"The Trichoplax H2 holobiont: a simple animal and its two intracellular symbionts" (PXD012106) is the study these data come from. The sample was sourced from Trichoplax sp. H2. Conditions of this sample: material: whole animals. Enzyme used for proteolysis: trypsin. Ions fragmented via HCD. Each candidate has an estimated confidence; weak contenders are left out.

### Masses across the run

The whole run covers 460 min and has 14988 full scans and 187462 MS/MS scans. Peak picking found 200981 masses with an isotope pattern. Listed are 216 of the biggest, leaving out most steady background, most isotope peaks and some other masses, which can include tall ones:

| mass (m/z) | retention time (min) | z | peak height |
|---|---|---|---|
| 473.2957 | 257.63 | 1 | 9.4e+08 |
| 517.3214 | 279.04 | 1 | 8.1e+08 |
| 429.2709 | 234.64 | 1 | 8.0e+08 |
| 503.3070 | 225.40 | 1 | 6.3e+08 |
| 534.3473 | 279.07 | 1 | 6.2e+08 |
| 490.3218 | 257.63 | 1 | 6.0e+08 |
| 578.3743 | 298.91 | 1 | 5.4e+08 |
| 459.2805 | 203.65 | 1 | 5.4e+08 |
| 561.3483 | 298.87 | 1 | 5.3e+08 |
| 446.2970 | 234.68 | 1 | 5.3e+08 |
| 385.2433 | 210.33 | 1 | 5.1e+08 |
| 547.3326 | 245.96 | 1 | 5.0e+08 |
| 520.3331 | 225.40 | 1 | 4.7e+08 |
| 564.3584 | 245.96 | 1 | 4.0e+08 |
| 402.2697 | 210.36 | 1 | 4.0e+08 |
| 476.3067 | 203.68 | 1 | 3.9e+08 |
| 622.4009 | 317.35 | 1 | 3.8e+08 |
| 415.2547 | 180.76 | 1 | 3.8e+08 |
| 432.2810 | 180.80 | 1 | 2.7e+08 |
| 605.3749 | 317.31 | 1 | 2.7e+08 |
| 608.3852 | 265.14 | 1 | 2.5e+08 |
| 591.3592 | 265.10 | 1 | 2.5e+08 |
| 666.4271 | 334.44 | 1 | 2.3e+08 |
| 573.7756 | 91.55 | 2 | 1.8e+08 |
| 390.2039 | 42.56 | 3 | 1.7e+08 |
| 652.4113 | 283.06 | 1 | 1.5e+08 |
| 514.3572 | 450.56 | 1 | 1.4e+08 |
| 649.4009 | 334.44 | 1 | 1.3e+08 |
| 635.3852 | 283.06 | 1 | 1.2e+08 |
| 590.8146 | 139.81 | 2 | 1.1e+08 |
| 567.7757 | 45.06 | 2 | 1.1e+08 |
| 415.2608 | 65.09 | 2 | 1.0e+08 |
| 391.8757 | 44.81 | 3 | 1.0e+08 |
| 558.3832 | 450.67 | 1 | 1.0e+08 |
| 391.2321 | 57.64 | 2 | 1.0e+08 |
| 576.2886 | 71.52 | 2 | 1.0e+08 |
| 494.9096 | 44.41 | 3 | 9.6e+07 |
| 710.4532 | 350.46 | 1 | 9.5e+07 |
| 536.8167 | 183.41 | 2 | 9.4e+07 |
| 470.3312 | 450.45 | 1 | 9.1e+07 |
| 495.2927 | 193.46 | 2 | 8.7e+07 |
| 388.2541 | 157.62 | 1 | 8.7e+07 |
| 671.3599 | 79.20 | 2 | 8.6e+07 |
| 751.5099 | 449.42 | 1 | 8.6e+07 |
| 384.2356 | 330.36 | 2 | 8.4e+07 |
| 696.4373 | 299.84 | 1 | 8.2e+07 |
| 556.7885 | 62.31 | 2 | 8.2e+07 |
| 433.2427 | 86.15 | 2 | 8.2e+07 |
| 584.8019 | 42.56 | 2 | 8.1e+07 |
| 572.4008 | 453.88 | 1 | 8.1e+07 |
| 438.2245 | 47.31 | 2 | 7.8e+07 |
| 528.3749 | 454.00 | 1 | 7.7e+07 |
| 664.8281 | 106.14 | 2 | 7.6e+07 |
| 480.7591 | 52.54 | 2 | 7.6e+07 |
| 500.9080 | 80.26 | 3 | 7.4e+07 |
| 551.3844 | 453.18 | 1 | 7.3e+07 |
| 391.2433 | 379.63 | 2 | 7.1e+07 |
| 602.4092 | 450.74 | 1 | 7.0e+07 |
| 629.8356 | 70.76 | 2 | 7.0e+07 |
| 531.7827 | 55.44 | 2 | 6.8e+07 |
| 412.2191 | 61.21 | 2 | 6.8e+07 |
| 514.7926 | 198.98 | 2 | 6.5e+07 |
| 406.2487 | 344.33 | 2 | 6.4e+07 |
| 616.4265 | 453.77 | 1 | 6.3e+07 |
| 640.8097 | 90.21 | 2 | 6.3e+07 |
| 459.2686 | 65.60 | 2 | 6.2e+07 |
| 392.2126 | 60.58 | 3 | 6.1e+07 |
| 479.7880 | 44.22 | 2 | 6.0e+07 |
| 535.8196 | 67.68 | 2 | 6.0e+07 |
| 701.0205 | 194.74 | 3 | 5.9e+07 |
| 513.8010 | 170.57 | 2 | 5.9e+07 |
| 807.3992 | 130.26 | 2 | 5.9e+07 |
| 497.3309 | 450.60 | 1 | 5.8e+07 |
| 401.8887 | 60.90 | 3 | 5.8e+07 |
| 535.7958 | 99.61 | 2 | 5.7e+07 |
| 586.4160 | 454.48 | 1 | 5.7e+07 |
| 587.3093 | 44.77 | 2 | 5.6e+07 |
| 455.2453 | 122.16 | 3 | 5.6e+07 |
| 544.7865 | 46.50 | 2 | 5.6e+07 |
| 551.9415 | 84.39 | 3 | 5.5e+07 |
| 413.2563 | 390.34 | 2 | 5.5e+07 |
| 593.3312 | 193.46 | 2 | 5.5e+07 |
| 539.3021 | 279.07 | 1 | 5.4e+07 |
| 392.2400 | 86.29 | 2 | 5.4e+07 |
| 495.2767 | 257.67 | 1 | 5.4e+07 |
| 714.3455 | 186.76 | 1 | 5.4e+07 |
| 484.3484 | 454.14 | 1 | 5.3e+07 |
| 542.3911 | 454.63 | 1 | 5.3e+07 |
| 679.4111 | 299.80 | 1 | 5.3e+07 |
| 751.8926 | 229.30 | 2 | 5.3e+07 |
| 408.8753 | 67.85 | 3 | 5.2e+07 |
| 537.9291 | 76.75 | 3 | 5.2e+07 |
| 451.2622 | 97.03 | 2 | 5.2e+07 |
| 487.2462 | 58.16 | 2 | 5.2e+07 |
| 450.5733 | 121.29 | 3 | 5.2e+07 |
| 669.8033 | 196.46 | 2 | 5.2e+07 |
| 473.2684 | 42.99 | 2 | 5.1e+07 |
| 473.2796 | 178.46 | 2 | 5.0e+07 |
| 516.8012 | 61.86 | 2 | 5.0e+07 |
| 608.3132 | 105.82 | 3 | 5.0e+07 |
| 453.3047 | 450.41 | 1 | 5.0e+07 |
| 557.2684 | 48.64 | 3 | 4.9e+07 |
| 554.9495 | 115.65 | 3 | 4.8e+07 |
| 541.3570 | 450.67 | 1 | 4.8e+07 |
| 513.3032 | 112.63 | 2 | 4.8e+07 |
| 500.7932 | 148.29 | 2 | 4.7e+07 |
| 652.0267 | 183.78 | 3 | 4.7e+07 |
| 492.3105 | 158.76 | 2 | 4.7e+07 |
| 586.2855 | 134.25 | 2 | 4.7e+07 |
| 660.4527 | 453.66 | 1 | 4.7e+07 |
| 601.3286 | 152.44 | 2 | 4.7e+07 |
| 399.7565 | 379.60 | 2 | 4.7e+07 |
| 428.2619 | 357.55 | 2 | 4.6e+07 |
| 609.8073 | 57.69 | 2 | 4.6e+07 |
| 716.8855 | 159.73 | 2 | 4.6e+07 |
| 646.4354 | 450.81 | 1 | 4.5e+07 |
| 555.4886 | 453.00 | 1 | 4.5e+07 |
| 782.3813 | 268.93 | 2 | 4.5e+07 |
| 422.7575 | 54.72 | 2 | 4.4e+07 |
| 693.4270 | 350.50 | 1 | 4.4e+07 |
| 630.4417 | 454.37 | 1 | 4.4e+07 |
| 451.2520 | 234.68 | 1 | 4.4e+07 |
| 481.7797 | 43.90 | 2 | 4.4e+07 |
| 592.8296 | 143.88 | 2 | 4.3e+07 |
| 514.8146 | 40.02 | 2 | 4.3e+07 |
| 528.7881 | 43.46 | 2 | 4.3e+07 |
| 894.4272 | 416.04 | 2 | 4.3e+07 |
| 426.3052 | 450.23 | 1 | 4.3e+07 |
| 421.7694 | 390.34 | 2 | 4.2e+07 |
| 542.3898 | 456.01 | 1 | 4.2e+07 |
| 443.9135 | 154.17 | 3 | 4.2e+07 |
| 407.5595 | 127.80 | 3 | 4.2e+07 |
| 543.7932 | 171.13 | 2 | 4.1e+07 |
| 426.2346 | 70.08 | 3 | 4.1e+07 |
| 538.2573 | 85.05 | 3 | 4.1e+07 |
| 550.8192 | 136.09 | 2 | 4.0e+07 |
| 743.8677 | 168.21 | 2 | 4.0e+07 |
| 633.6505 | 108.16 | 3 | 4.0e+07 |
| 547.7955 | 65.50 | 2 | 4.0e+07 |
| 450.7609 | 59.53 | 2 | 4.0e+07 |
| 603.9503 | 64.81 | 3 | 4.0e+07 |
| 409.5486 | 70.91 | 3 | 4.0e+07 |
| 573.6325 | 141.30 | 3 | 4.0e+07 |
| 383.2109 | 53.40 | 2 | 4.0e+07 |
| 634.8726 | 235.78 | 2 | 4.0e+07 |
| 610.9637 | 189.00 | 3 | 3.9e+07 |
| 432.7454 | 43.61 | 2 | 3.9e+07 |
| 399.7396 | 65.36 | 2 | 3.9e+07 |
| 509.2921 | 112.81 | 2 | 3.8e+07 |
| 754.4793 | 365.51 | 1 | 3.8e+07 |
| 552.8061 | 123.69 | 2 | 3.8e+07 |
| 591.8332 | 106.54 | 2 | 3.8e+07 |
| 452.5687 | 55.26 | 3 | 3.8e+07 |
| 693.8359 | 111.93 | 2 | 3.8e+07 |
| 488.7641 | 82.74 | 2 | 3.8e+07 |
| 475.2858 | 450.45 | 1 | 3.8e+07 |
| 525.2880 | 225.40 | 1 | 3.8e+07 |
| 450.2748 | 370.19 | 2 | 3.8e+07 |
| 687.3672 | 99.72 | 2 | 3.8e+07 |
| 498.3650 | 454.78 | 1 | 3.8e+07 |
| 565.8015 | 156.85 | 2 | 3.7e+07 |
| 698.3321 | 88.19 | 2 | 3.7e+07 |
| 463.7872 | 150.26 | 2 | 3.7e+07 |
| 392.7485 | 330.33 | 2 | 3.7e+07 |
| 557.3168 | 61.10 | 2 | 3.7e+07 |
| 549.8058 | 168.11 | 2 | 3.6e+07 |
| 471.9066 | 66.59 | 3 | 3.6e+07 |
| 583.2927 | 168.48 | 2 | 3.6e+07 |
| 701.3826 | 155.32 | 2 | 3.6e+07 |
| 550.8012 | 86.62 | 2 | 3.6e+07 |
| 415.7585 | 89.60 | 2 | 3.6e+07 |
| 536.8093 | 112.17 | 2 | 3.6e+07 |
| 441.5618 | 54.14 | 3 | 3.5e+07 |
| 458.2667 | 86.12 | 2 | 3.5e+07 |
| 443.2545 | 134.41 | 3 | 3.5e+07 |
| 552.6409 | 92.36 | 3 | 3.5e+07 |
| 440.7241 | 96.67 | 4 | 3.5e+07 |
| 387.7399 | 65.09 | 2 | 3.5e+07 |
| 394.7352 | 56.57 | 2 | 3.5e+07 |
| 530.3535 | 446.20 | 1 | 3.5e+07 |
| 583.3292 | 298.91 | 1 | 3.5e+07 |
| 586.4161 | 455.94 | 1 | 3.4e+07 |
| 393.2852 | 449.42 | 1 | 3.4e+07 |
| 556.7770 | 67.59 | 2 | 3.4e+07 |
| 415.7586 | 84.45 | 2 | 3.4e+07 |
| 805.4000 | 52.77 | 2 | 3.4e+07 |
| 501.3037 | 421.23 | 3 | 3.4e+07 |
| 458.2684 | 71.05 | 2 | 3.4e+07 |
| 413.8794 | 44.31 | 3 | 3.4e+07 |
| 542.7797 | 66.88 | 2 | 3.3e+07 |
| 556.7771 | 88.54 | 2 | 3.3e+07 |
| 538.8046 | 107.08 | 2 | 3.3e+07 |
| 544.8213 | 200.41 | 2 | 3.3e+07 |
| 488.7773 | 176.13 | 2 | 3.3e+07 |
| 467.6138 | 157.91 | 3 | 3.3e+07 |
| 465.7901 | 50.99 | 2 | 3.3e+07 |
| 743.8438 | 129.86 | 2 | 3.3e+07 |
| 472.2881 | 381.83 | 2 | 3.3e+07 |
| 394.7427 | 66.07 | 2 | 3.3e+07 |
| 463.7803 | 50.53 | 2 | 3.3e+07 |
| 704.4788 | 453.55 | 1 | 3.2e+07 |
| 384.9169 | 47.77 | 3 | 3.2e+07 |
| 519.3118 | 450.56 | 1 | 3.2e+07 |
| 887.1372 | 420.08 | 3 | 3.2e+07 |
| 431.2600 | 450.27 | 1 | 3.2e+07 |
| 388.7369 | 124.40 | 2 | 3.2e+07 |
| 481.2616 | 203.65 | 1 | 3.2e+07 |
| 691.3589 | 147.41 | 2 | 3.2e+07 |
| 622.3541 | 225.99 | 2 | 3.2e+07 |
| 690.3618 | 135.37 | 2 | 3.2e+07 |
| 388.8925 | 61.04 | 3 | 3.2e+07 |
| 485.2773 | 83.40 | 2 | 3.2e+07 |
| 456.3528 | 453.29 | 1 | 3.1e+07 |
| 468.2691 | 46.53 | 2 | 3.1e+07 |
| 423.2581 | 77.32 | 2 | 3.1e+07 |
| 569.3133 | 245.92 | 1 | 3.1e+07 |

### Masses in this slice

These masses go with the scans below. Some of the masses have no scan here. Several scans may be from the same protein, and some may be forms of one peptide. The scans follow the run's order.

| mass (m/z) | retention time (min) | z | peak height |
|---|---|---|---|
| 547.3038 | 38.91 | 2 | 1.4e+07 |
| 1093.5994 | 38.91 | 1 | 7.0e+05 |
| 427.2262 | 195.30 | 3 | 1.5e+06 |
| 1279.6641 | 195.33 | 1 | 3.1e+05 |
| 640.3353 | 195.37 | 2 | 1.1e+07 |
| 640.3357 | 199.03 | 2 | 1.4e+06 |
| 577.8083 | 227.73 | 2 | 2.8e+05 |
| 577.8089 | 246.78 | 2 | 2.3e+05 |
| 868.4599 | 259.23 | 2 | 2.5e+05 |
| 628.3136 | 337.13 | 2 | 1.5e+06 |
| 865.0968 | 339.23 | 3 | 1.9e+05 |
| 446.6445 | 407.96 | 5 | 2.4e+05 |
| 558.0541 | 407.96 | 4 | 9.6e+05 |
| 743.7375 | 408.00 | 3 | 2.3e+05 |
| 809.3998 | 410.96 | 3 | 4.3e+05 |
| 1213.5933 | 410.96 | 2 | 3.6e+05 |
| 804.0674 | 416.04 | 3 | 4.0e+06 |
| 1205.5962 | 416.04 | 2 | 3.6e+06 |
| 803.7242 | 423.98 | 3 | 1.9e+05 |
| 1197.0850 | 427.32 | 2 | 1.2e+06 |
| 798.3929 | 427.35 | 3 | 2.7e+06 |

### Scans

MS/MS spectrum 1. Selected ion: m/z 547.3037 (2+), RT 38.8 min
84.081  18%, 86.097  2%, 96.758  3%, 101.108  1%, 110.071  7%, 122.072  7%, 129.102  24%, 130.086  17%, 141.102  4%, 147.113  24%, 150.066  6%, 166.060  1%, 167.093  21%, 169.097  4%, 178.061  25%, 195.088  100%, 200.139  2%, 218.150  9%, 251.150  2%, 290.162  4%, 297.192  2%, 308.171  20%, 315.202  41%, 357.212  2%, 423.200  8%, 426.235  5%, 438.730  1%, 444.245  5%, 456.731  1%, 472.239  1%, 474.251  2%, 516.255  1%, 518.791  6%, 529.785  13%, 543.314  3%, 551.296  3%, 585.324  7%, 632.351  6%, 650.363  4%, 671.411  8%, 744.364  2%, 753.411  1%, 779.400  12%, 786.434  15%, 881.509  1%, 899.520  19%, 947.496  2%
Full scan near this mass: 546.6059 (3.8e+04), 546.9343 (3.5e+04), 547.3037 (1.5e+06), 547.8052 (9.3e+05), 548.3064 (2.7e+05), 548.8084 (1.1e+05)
Rank 1: GHLDKVEPAK, firm
Protein: ATP synthase subunit alpha (TRIADDRAFT_63713, B3RR48, Trichoplax adhaerens)
Identified fragments:
147.113: y1
218.150: y2
315.202: y3
444.245: y4
543.314: y5
671.411: y6
786.434: y7
899.520: y8
518.791: y9++
195.088: b2
308.171: b3
423.200: b4
551.296: b5
650.363: b6
779.400: b7
438.730: b8++
947.496: b9
474.251: b9++
129.102: y1-H2O
130.086: y1-NH3
200.139: y2-H2O
297.192: y3-H2O
426.235: y4-H2O
881.509: y8-H2O
290.162: b3-H2O
632.351: b6-H2O
167.093: a2
141.102: int. PA-CO
169.097: int. PA
251.150: int. HL
357.212: int. LDK
472.239: int. DKVE
84.081: imm. K-NH3
86.097: imm. L/I
101.108: imm. K
110.071: imm. H

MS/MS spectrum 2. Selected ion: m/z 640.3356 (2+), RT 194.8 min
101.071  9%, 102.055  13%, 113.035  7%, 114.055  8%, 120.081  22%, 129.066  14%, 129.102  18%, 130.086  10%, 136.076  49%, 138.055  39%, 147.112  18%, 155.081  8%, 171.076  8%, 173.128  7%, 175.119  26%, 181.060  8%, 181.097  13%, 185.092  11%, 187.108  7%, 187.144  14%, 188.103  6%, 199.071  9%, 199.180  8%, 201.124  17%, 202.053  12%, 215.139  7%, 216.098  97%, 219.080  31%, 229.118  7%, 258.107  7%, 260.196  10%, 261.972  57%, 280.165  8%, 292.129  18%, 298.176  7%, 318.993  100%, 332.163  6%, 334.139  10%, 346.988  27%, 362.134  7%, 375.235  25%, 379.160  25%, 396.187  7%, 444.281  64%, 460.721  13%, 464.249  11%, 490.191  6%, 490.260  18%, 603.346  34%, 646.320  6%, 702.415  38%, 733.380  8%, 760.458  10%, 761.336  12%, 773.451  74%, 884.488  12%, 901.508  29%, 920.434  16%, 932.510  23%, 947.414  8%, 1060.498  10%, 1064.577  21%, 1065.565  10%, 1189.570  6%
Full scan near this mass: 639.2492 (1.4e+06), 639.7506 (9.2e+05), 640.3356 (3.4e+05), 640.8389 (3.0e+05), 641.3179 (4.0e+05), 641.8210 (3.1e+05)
Rank 1: TNYQAVLDSIR, firm
Protein: ATP synthase subunit alpha (TRIADDRAFT_63713, B3RR48, Trichoplax adhaerens)
Identified fragments:
175.119: y1
375.235: y3
490.260: y4
603.346: y5
702.415: y6
773.451: y7
901.508: y8
1064.577: y9
216.098: b2
379.160: b3
884.488: y8-NH3
199.071: b2-NH3
362.134: b3-NH3
490.191: b4-NH3
188.103: a2
101.071: imm. Q
136.076: imm. Y

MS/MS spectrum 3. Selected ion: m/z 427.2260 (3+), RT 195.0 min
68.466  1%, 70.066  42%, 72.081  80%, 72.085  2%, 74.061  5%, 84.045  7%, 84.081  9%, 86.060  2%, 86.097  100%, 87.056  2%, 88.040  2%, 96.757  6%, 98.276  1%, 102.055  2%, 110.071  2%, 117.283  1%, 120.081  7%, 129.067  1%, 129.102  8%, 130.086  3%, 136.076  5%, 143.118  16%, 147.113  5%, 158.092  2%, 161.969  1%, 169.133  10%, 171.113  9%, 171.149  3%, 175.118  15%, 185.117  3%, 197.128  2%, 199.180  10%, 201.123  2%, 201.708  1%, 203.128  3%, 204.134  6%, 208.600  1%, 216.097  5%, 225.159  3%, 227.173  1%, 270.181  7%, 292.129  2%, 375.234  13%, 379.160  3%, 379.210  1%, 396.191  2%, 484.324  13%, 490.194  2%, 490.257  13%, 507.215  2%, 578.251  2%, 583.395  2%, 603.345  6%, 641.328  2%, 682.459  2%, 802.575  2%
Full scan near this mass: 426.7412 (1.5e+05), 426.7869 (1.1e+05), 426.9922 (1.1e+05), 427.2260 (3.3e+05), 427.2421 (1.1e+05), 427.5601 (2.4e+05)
Same neutral mass as scan 2, in a different charge state and at about the same time. Recurring here: that scan's b2, b3, y1, y3, y4 and y5.
Rank 1: TNYQAVLDSIR, firm
Protein: ATP synthase subunit alpha (TRIADDRAFT_63713, B3RR48, Trichoplax adhaerens)
Identified fragments:
175.118: y1
375.234: y3
490.257: y4
603.345: y5
216.097: b2
379.160: b3
507.215: b4
578.251: b5
158.092: y1-NH3
490.194: b4-NH3
74.061: a1
143.118: int. AV-CO
171.113: int. AV
201.123: int. SI
292.129: int. YQ
72.081: imm. V
84.045: imm. Q-NH3
86.097: imm. L/I
87.056: imm. N
88.040: imm. D
136.076: imm. Y

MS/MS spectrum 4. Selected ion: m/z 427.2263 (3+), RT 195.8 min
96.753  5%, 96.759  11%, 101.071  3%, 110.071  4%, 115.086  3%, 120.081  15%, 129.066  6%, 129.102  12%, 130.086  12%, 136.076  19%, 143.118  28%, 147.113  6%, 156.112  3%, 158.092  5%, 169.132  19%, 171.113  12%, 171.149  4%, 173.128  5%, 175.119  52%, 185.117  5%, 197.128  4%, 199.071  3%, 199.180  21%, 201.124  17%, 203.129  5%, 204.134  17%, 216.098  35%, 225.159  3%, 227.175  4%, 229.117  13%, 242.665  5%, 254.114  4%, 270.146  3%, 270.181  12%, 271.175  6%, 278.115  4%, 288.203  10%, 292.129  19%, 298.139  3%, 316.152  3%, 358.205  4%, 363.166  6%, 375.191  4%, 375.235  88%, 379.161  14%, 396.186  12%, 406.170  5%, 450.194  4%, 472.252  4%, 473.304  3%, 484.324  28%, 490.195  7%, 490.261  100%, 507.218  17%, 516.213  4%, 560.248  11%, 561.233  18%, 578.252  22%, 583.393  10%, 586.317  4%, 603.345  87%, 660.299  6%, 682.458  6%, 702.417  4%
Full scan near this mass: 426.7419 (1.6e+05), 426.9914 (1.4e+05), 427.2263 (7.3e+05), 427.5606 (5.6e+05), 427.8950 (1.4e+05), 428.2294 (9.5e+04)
The same neutral mass as scan 2, in a different charge state. Shared peaks include that scan's b2, b3, y1, y3, y4, y5 and y6.
Rank 1: TNYQAVLDSIR, firm
Protein: ATP synthase subunit alpha (TRIADDRAFT_63713, B3RR48, Trichoplax adhaerens)
Identified fragments:
175.119: y1
288.203: y2
375.235: y3
490.261: y4
603.345: y5
702.417: y6
216.098: b2
379.161: b3
507.218: b4
578.252: b5
158.092: y1-NH3
271.175: y2-NH3
358.205: y3-NH3
472.252: y4-H2O
586.317: y5-NH3
199.071: b2-NH3
490.195: b4-NH3
560.248: b5-H2O
561.233: b5-NH3
660.299: b6-NH3
143.118: int. AV-CO
171.113: int. AV
173.128: int. SI-CO
201.124: int. SI
229.117: int. LD
278.115: int. NY
292.129: int. YQ
298.139: int. LDS-H2O
316.152: int. LDS
363.166: int. YQA
406.170: int. NYQ
101.071: imm. Q
136.076: imm. Y

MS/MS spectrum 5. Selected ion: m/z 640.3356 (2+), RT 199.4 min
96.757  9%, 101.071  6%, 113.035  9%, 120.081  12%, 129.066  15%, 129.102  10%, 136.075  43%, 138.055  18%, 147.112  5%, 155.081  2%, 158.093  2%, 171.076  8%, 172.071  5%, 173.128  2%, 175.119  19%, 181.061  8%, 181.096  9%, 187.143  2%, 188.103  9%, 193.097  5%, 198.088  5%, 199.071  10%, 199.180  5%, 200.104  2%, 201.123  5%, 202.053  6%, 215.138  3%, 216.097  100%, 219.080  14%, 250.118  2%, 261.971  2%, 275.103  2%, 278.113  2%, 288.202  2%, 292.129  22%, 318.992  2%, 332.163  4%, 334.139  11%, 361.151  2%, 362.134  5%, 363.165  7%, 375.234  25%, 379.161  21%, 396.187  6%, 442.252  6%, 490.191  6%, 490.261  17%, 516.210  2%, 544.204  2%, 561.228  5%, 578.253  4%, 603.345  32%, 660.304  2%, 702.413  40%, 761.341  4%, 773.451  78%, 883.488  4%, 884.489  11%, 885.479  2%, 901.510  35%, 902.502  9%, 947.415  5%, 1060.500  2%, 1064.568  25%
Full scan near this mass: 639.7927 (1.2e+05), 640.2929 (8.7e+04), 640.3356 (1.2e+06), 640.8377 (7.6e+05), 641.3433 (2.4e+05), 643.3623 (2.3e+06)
The same precursor as scan 2, but 5 min later. The peaks in common include that scan's y1, y3, y4, y5, y6, y7, y8 and y9.
Rank 1: TNYQAVLDSIR, firm
Protein: ATP synthase subunit alpha (TRIADDRAFT_63713, B3RR48, Trichoplax adhaerens)
Identified fragments:
175.119: y1
288.202: y2
375.234: y3
490.261: y4
603.345: y5
702.413: y6
773.451: y7
901.510: y8
1064.568: y9
216.097: b2
379.161: b3
578.253: b5
158.093: y1-NH3
884.489: y8-NH3
442.252: y8-H2O++
198.088: b2-H2O
199.071: b2-NH3
361.151: b3-H2O
362.134: b3-NH3
490.191: b4-NH3
561.228: b5-NH3
188.103: a2
173.128: int. SI-CO
200.104: int. QA
201.123: int. SI
250.118: int. NY-CO
278.113: int. NY
292.129: int. YQ
363.165: int. YQA
101.071: imm. Q
136.075: imm. Y

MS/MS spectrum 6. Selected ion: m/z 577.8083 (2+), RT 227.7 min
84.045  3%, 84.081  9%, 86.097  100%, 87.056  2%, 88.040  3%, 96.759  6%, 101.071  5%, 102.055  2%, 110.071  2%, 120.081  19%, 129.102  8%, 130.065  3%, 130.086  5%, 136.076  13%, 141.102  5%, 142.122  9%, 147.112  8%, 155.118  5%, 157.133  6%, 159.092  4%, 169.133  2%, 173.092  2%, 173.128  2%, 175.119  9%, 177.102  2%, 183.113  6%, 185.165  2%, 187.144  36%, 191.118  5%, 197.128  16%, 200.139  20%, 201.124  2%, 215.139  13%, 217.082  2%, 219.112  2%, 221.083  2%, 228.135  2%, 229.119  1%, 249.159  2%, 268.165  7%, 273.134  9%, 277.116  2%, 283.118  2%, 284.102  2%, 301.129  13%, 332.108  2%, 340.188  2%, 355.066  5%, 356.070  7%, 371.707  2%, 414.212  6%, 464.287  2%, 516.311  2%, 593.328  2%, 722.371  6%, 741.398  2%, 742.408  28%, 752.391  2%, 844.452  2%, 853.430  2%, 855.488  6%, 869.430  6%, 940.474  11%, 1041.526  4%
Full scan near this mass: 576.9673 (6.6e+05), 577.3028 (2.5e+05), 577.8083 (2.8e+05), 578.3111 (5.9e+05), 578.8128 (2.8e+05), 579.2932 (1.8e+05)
Rank 1: ITAFEEGFLK, firm
Protein: ATP synthase subunit alpha (TRIADDRAFT_63713, B3RR48, Trichoplax adhaerens)
Identified fragments:
147.112: y1
464.287: y4
593.328: y5
722.371: y6
869.430: y7
940.474: y8
1041.526: y9
215.139: b2
129.102: y1-H2O
130.086: y1-NH3
197.128: b2-H2O
268.165: b3-H2O
187.144: a2
173.092: int. TA
191.118: int. AF-CO
219.112: int. AF
277.116: int. FE
84.045: imm. E-H2O
84.081: imm. K-NH3
86.097: imm. L/I
102.055: imm. E
120.081: imm. F
Probably mixed in: NWIPELVER (2+), giving y1 175.119, b2 301.129, b3 414.212, y4 516.311, y6 742.408, y7 855.488

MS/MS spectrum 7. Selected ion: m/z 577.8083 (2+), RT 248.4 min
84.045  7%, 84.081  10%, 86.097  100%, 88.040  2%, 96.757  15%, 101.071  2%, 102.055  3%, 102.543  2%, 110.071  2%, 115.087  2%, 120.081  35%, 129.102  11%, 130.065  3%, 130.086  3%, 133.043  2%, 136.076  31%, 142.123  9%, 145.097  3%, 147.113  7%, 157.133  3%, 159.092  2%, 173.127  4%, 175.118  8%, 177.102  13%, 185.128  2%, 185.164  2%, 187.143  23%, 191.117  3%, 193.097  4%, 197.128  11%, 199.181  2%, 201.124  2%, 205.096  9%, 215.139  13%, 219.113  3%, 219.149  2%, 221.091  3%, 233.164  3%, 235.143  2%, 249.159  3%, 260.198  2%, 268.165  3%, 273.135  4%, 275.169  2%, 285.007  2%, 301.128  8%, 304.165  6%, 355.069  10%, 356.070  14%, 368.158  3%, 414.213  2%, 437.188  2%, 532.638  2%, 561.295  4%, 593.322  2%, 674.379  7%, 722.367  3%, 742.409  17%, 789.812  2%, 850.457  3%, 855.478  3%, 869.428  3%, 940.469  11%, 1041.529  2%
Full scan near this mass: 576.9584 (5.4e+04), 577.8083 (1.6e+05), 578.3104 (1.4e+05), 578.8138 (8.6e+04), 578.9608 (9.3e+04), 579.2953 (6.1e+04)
The same precursor as scan 6, but 21 min later. Recurring here: that scan's b2, y1, y5, y6, y7, y8 and y9.
Rank 1: ITAFEEGFLK, firm
Protein: ATP synthase subunit alpha (TRIADDRAFT_63713, B3RR48, Trichoplax adhaerens)
Identified fragments:
147.113: y1
260.198: y2
593.322: y5
722.367: y6
869.428: y7
940.469: y8
1041.529: y9
215.139: b2
129.102: y1-H2O
130.086: y1-NH3
197.128: b2-H2O
268.165: b3-H2O
187.143: a2
177.102: int. GF-CO
191.117: int. AF-CO
205.096: int. GF
219.113: int. AF
84.045: imm. E-H2O
84.081: imm. K-NH3
86.097: imm. L/I
102.055: imm. E
120.081: imm. F

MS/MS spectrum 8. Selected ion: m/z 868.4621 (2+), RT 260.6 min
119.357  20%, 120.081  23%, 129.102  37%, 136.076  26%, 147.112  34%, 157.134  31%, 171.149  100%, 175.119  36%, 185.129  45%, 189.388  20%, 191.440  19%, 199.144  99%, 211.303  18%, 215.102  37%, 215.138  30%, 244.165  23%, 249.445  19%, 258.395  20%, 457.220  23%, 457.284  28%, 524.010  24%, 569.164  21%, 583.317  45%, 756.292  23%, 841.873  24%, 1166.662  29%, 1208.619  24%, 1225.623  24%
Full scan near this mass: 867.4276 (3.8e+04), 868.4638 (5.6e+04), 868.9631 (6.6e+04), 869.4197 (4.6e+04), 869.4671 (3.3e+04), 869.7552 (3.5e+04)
Rank 1: unassigned

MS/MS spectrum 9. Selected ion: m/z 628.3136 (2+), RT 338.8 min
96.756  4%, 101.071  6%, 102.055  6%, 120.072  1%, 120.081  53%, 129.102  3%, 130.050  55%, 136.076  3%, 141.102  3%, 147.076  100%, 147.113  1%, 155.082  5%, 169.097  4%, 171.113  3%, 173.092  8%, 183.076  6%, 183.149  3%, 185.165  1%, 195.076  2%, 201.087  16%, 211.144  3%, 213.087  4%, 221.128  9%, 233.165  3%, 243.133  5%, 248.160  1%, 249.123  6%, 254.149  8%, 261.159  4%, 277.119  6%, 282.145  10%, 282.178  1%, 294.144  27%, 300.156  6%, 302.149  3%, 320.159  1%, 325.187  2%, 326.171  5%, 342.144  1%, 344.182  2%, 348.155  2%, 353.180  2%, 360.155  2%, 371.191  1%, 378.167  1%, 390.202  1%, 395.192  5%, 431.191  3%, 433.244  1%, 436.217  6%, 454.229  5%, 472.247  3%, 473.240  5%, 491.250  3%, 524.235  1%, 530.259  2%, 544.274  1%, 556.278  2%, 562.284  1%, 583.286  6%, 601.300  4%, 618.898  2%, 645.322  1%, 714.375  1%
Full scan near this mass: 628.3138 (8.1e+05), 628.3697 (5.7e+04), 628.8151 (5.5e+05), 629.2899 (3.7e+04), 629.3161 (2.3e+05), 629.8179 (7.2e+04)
Rank 1: EAVATFLETFQ, firm
Protein: ATP synthase subunit alpha (TRIADDRAFT_63713, B3RR48, Trichoplax adhaerens)
Identified fragments:
147.076: y1
294.144: y2
395.192: y3
524.235: y4
201.087: b2
300.156: b3
371.191: b4
130.050: y1-NH3
277.119: y2-NH3
378.167: y3-NH3
183.076: b2-H2O
282.145: b3-H2O
353.180: b4-H2O
454.229: b5-H2O
601.300: b6-H2O
714.375: b7-H2O
102.055: a1
173.092: a2
171.113: int. AV
221.128: int. TF-CO
233.165: int. FL-CO
243.133: int. LE
249.123: int. TF
261.159: int. FL
302.149: int. ATF-H2O
320.159: int. ATF
326.171: int. LET-H2O
344.182: int. LET
390.202: int. FLE
433.244: int. ATFL
491.250: int. TFLE
101.071: imm. Q
120.081: imm. F

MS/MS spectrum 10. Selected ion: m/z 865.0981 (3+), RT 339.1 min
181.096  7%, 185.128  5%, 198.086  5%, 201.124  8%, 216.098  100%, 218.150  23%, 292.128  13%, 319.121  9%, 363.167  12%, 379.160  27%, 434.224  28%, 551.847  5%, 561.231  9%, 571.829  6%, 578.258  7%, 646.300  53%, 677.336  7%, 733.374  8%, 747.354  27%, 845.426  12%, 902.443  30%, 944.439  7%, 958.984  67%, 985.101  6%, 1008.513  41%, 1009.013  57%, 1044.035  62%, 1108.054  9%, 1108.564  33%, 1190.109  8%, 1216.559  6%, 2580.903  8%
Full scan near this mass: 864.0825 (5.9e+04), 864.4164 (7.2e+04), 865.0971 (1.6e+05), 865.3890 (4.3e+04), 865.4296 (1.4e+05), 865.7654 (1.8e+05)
Compared with scan 4, the neutral mass is about 1313.62 Da heavier. Shared peaks include scan 4's b2, b3 and b5.
Rank 1: TNYQAVLDSIREQSQITPDSEAK, good
Protein: ATP synthase subunit alpha (TRIADDRAFT_63713, B3RR48, Trichoplax adhaerens)
Identified fragments:
218.150: y2
434.224: y4
646.300: y6
747.354: y7
902.443: y16++
958.984: y17++
1008.513: y18++
1044.035: y19++
1108.054: y20++
216.098: b2
379.160: b3
578.258: b5
201.124: y2-NH3
198.086: b2-H2O
561.231: b5-NH3
292.128: int. YQ
363.167: int. YQA
1009.013: y18++ 13C

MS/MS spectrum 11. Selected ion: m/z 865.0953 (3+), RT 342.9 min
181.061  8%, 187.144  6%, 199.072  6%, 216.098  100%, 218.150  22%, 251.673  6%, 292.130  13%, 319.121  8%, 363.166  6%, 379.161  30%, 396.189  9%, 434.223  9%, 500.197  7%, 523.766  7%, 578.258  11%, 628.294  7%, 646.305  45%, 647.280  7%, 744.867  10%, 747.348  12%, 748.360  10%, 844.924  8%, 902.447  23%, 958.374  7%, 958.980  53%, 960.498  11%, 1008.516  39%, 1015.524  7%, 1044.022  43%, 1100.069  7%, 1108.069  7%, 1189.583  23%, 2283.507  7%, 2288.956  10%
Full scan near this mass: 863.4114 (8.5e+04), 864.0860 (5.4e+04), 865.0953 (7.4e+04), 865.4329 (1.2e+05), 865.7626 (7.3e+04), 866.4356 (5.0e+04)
Same precursor as scan 10, but 4 min later. Shared peaks include that scan's y4, y6, y7, y16++, y17++, y18++, y19++ and y20++.
Rank 1: TNYQAVLDSIREQSQITPDSEAK, firm
Protein: ATP synthase subunit alpha (TRIADDRAFT_63713, B3RR48, Trichoplax adhaerens)
Identified fragments:
218.150: y2
434.223: y4
646.305: y6
747.348: y7
744.867: y13++
844.924: y15++
902.447: y16++
958.980: y17++
1008.516: y18++
1044.022: y19++
1108.069: y20++
1189.583: y21++
216.098: b2
379.161: b3
578.258: b5
628.294: y6-H2O
199.072: b2-NH3
292.130: int. YQ
363.166: int. YQA
500.197: int. PDSEA

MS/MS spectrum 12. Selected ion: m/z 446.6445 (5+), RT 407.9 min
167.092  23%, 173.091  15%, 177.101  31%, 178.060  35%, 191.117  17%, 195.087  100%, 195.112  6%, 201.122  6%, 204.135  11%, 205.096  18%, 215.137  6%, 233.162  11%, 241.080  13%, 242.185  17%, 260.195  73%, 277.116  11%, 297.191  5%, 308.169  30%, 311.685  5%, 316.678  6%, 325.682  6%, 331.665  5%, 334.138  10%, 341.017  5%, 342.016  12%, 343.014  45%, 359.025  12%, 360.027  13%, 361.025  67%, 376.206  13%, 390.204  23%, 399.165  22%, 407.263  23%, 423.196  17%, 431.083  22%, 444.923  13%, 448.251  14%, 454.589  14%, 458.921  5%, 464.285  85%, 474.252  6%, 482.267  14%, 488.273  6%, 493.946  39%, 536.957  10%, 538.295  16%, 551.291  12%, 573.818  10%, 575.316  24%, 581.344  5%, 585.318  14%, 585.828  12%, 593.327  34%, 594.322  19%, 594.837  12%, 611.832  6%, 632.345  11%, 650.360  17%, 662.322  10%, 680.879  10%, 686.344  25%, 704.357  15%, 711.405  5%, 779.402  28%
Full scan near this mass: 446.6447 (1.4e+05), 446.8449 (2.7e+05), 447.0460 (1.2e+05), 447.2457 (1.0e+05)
Relative to scan 1, the neutral mass is about 1135.59 Da heavier. Recurring here: scan 1's b2, b3, b4, b5, b6, b7 and b9++.
Rank 1: GHLDKVEPAKITAFEEGFLK, firm
Protein: ATP synthase subunit alpha (TRIADDRAFT_63713, B3RR48, Trichoplax adhaerens)
Identified fragments:
260.195: y2
407.263: y3
204.135: y3++
464.285: y4
593.327: y5
195.087: b2
308.169: b3
423.196: b4
551.291: b5
650.360: b6
325.682: b6++
779.402: b7
390.204: b7++
474.252: b9++
538.295: b10++
594.837: b11++
680.879: b13++
242.185: y2-H2O
575.316: y5-H2O
704.357: y6-H2O
632.345: b6-H2O
316.678: b6-H2O++
585.828: b11-H2O++
167.092: a2
173.091: int. TA
177.101: int. GF-CO
205.096: int. GF
215.137: int. IT
277.116: int. FE
297.191: int. PAK
334.138: int. EGF

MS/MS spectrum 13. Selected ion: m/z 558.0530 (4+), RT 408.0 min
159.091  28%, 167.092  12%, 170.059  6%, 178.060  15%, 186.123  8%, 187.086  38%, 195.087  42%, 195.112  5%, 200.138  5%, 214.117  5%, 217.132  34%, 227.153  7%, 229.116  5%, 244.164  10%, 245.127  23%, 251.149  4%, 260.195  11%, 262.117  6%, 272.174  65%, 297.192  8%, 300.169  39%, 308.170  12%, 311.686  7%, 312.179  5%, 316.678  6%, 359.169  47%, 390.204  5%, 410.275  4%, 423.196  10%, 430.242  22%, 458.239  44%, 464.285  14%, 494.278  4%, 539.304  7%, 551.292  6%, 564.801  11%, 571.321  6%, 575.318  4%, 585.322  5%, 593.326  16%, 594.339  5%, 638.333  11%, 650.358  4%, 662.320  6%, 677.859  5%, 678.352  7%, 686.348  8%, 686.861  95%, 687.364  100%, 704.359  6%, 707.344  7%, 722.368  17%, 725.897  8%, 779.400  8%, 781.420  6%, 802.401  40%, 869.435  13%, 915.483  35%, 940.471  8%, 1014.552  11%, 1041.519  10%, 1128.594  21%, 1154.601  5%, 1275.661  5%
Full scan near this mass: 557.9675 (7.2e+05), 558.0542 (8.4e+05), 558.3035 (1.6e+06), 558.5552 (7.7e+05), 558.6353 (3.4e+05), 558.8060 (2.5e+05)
Same neutral mass as scan 12, in a different charge state and at about the same time. The peaks in common include scan 12's b4, b5, b6, b7, b7++, y2, y4 and y5.
Rank 1: GHLDKVEPAKITAFEEGFLK, firm
Protein: ATP synthase subunit alpha (TRIADDRAFT_63713, B3RR48, Trichoplax adhaerens)
Identified fragments:
260.195: y2
464.285: y4
593.326: y5
722.368: y6
869.435: y7
940.471: y8
1041.519: y9
1154.601: y10
725.897: y13++
195.087: b2
308.170: b3
423.196: b4
551.292: b5
650.358: b6
779.400: b7
390.204: b7++
575.318: y5-H2O
704.359: y6-H2O
781.420: y14-H2O++
316.678: b6-H2O++
167.092: a2
297.192: int. PAK
410.275: int. PAKI
Probably mixed in: LWPFNVIDEGTRPK (3+), giving y2 244.164, b2 300.169, y7 802.401, y8 915.483, y9 1014.552, y10 1128.594, y11 1275.661

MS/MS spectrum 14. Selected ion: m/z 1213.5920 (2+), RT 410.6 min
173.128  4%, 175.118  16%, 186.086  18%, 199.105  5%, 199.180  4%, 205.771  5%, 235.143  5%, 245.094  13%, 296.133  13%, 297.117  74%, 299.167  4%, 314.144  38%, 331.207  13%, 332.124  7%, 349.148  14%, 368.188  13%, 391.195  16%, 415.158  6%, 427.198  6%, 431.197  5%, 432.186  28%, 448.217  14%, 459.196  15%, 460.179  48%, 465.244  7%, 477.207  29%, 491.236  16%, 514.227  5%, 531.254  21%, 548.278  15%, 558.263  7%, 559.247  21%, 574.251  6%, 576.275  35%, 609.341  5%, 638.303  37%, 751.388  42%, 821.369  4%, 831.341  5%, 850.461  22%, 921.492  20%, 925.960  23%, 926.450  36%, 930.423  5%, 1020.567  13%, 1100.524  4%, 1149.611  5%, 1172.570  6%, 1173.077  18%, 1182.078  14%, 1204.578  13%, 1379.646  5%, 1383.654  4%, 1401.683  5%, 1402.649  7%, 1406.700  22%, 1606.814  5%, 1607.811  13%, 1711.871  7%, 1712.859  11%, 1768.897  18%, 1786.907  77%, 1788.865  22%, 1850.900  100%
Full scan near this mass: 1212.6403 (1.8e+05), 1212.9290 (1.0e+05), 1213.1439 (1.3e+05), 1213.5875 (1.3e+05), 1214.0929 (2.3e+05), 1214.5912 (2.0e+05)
Rank 1: QGQYVPM(+15.99)SIEEQVAVIFC(+57.02)GVR, firm
Protein: ATP synthase subunit alpha (TRIADDRAFT_63713, B3RR48, Trichoplax adhaerens)
Identified fragments:
175.118: y1
331.207: y3
491.236: y4
638.303: y5
751.388: y6
850.461: y7
921.492: y8
1020.567: y9
1406.700: y12
1606.814: y14
1850.900: y16
925.960: y16++
186.086: b2
314.144: b3
477.207: b4
576.275: b5
1788.865: b16
1786.907: y16-CH4SO
296.133: b3-H2O
297.117: b3-NH3
459.196: b4-H2O
460.179: b4-NH3
558.263: b5-H2O
559.247: b5-NH3
548.278: a5
1204.578: precursor-H2O++
245.094: int. PM(+15.99)
299.167: int. QVA
332.124: int. PM(+15.99)S
349.148: int. GQY
391.195: int. QYV
448.217: int. GQYV
574.251: int. PM(+15.99)SIE

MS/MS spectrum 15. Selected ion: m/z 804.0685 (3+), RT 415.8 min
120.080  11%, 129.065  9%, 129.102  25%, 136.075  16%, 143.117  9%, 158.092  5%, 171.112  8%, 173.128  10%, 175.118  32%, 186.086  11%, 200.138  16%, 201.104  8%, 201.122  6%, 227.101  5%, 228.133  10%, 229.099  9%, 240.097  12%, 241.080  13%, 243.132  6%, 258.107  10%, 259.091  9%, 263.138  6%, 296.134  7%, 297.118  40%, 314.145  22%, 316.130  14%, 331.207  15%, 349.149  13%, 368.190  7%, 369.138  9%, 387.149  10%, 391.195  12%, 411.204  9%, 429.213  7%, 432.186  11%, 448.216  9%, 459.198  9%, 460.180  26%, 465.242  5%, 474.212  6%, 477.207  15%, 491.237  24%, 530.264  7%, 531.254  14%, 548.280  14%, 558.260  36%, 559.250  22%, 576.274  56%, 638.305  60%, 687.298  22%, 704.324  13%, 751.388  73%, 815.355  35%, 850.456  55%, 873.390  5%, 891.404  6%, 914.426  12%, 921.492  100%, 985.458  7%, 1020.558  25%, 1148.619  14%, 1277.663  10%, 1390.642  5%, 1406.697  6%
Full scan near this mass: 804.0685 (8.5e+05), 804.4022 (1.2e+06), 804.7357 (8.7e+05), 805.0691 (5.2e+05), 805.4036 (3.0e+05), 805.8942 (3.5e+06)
Relative to scan 14, this peptide measures about 15.99 Da lighter. Recurring here: scan 14's y3, y4, y5, y6, y7, y8, y9 and y12.
Rank 1: QGQYVPMSIEEQVAVIFC(+57.02)GVR, firm
Protein: ATP synthase subunit alpha (TRIADDRAFT_63713, B3RR48, Trichoplax adhaerens)
Identified fragments:
175.118: y1
331.207: y3
491.237: y4
638.305: y5
751.388: y6
850.456: y7
921.492: y8
1020.558: y9
1148.619: y10
1277.663: y11
1406.697: y12
186.086: b2
314.145: b3
477.207: b4
576.274: b5
891.404: b8
474.212: y4-NH3
296.134: b3-H2O
297.118: b3-NH3
459.198: b4-H2O
460.180: b4-NH3
558.260: b5-H2O
559.250: b5-NH3
873.390: b8-H2O
158.092: a2
548.280: a5
143.117: int. VA-CO
171.112: int. VA
173.128: int. SI-CO
200.138: int. QV-CO
201.104: int. PM-CO
201.122: int. SI
228.133: int. QV
229.099: int. PM
240.097: int. EQ-H2O
241.080: int. EE-H2O
243.132: int. IE
258.107: int. EQ
259.091: int. EE
263.138: int. YV
316.130: int. PMS
349.149: int. GQY
369.138: int. EEQ-H2O
387.149: int. EEQ
391.195: int. QYV
429.213: int. PMSI
448.216: int. GQYV
687.298: int. PMSIEE
120.080: imm. F
136.075: imm. Y

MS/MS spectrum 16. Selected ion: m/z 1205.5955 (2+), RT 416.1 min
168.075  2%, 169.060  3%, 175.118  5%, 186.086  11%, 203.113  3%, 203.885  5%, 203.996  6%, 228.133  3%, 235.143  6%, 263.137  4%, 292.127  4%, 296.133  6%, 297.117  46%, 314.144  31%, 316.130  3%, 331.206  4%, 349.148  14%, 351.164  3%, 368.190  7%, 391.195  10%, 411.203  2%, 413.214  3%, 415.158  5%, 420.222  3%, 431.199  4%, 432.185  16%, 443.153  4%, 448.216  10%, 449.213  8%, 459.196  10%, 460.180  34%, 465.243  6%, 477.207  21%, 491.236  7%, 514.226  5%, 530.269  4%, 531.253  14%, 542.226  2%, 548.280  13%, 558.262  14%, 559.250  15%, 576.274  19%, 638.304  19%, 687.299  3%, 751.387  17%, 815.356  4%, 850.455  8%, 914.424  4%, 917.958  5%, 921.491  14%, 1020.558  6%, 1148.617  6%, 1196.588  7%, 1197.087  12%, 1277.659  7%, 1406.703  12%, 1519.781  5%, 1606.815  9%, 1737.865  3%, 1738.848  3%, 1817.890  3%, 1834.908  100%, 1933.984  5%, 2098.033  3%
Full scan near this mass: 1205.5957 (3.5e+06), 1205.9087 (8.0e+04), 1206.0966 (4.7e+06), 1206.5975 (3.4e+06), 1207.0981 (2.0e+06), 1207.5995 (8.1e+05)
The same neutral mass as scan 15, in a different charge state and at about the same time. The peaks in common include scan 15's y5, y6, y7, y8, y9, y10, y11 and y12.
Rank 1: QGQYVPMSIEEQVAVIFC(+57.02)GVR, firm
Protein: ATP synthase subunit alpha (TRIADDRAFT_63713, B3RR48, Trichoplax adhaerens)
Identified fragments:
175.118: y1
331.206: y3
491.236: y4
638.304: y5
751.387: y6
850.455: y7
921.491: y8
1020.558: y9
1148.617: y10
1277.659: y11
1406.703: y12
1519.781: y13
1606.815: y14
1737.865: y15
1834.908: y16
917.958: y16++
1933.984: y17
186.086: b2
314.144: b3
477.207: b4
576.274: b5
1817.890: y16-NH3
168.075: b2-H2O
169.060: b2-NH3
296.133: b3-H2O
297.117: b3-NH3
459.196: b4-H2O
460.180: b4-NH3
558.262: b5-H2O
559.250: b5-NH3
449.213: a4
548.280: a5
1196.588: precursor-H2O++
1197.087: precursor-NH3++
228.133: int. QV
235.143: int. YV-CO
263.137: int. YV
292.127: int. QY
316.130: int. PMS
349.148: int. GQY
391.195: int. QYV
448.216: int. GQYV
687.299: int. PMSIEE

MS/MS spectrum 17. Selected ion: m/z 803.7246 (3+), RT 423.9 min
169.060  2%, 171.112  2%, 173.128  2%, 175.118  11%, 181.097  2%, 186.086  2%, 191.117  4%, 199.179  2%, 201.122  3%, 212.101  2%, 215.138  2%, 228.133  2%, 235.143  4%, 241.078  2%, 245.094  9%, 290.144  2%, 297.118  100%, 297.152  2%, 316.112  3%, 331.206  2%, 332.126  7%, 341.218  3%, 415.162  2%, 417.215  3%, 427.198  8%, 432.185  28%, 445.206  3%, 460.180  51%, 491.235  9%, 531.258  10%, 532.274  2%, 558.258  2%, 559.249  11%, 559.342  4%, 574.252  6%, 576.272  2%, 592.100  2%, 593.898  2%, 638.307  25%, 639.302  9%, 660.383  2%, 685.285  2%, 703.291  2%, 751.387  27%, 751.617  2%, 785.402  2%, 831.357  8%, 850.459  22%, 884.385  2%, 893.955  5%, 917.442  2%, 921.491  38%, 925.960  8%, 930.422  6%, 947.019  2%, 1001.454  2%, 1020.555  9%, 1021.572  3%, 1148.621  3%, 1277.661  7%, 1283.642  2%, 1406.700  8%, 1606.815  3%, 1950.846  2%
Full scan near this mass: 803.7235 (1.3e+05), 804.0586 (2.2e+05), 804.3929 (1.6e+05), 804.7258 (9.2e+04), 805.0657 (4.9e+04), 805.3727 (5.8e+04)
Relative to scan 14, the neutral mass is about 17.02 Da lighter. The peaks in common include scan 14's y5, y6, y7, y8, y9, y12, y14 and y16++. Moved by the same mass: that scan's b3 to 297.118, b4 to 460.180, b5 to 559.249.
Rank 1: (-17.03)-QGQYVPM(+15.99)SIEEQVAVIFC(+57.02)GVR, firm
Protein: ATP synthase subunit alpha (TRIADDRAFT_63713, B3RR48, Trichoplax adhaerens)
Identified fragments:
175.118: y1
331.206: y3
491.235: y4
638.307: y5
751.387: y6
850.459: y7
921.491: y8
1020.555: y9
1148.621: y10
1277.661: y11
1406.700: y12
1606.815: y14
925.960: y16++
169.060: b2
297.118: b3
460.180: b4
559.249: b5
417.215: y7-NH3++
893.955: y16-CH4SO++
917.442: y16-NH3++
432.185: a4
171.112: int. VA
173.128: int. SI-CO
186.086: int. GQ
201.122: int. SI
228.133: int. QV
245.094: int. PM(+15.99)
332.126: int. PM(+15.99)S
445.206: int. PM(+15.99)SI
574.252: int. PM(+15.99)SIE
703.291: int. PM(+15.99)SIEE

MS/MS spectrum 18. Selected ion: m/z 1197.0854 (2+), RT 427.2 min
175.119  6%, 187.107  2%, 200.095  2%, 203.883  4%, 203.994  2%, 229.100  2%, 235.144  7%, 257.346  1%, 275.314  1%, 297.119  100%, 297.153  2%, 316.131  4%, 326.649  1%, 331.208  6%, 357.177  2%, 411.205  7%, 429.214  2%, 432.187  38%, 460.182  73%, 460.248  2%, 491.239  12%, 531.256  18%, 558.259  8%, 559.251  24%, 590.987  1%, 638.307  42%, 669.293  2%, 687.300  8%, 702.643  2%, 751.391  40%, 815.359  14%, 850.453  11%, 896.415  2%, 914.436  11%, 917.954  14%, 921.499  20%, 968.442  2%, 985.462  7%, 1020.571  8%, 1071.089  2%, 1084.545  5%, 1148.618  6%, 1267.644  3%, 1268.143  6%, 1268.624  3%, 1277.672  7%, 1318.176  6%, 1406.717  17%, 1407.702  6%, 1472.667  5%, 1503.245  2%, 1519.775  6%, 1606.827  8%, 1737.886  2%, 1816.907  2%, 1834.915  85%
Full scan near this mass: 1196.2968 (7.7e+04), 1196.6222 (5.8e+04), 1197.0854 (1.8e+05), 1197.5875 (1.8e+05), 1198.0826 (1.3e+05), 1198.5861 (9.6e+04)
Compared with scan 17, this peptide measures about 16.00 Da lighter. Recurring here: that scan's y6, y7, y8, y9, y10, y11, y12 and y14. Moved by the same mass, divided by the ion's charge: that scan's y16++ to 917.954.
Rank 1: (-17.03)-QGQYVPMSIEEQVAVIFC(+57.02)GVR, firm
Protein: ATP synthase subunit alpha (TRIADDRAFT_63713, B3RR48, Trichoplax adhaerens)
Identified fragments:
175.119: y1
331.208: y3
491.239: y4
638.307: y5
751.391: y6
850.453: y7
921.499: y8
1020.571: y9
1148.618: y10
1277.672: y11
1406.717: y12
1519.775: y13
1606.827: y14
1737.886: y15
1834.915: y16
917.954: y16++
297.119: b3
460.182: b4
559.251: b5
1472.667: b13
1816.907: y16-H2O
432.187: a4
531.256: a5
229.100: int. PM
316.131: int. PMS
357.177: int. EQV
429.214: int. PMSI
558.259: int. PMSIE
687.300: int. PMSIEE

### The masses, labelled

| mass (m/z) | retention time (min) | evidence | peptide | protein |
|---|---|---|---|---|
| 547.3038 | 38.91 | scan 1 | GHLDKVEPAK | ATP synthase subunit alpha (B3RR48) |
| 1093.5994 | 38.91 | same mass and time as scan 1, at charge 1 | GHLDKVEPAK | ATP synthase subunit alpha (B3RR48) |
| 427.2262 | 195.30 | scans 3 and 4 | TNYQAVLDSIR | ATP synthase subunit alpha (B3RR48) |
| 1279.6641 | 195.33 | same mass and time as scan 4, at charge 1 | TNYQAVLDSIR | ATP synthase subunit alpha (B3RR48) |
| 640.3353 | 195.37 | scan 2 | TNYQAVLDSIR | ATP synthase subunit alpha (B3RR48) |
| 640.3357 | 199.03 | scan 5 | TNYQAVLDSIR | ATP synthase subunit alpha (B3RR48) |
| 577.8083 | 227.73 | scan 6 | ITAFEEGFLK | ATP synthase subunit alpha (B3RR48) |
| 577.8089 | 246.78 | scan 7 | ITAFEEGFLK | ATP synthase subunit alpha (B3RR48) |
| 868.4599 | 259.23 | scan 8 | unknown | - |
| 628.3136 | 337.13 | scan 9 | EAVATFLETFQ | ATP synthase subunit alpha (B3RR48) |
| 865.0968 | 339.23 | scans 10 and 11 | TNYQAVLDSIREQSQITPDSEAK | ATP synthase subunit alpha (B3RR48) |
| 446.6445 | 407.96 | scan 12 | GHLDKVEPAKITAFEEGFLK | ATP synthase subunit alpha (B3RR48) |
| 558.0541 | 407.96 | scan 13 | GHLDKVEPAKITAFEEGFLK | ATP synthase subunit alpha (B3RR48) |
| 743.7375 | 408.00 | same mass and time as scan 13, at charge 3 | GHLDKVEPAKITAFEEGFLK | ATP synthase subunit alpha (B3RR48) |
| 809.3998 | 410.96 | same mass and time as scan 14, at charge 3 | QGQYVPM(+15.99)SIEEQVAVIFC(+57.02)GVR | ATP synthase subunit alpha (B3RR48) |
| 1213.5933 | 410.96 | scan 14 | QGQYVPM(+15.99)SIEEQVAVIFC(+57.02)GVR | ATP synthase subunit alpha (B3RR48) |
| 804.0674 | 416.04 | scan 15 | QGQYVPMSIEEQVAVIFC(+57.02)GVR | ATP synthase subunit alpha (B3RR48) |
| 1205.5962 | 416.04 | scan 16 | QGQYVPMSIEEQVAVIFC(+57.02)GVR | ATP synthase subunit alpha (B3RR48) |
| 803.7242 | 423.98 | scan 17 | (-17.03)-QGQYVPM(+15.99)SIEEQVAVIFC(+57.02)GVR | ATP synthase subunit alpha (B3RR48) |
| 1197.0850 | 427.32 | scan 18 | (-17.03)-QGQYVPMSIEEQVAVIFC(+57.02)GVR | ATP synthase subunit alpha (B3RR48) |
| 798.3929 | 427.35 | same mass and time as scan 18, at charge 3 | (-17.03)-QGQYVPMSIEEQVAVIFC(+57.02)GVR | ATP synthase subunit alpha (B3RR48) |

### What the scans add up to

- Scans 1, 2, 3, 4, 5, 6, 7, 9, 10, 11, 12, 13, 14, 15, 16, 17 and 18: 7 peptides of ATP synthase subunit alpha (TRIADDRAFT_63713, B3RR48, Trichoplax adhaerens). These scans cover residues 374-414, 418-440 and 443-453 of its 453 residues.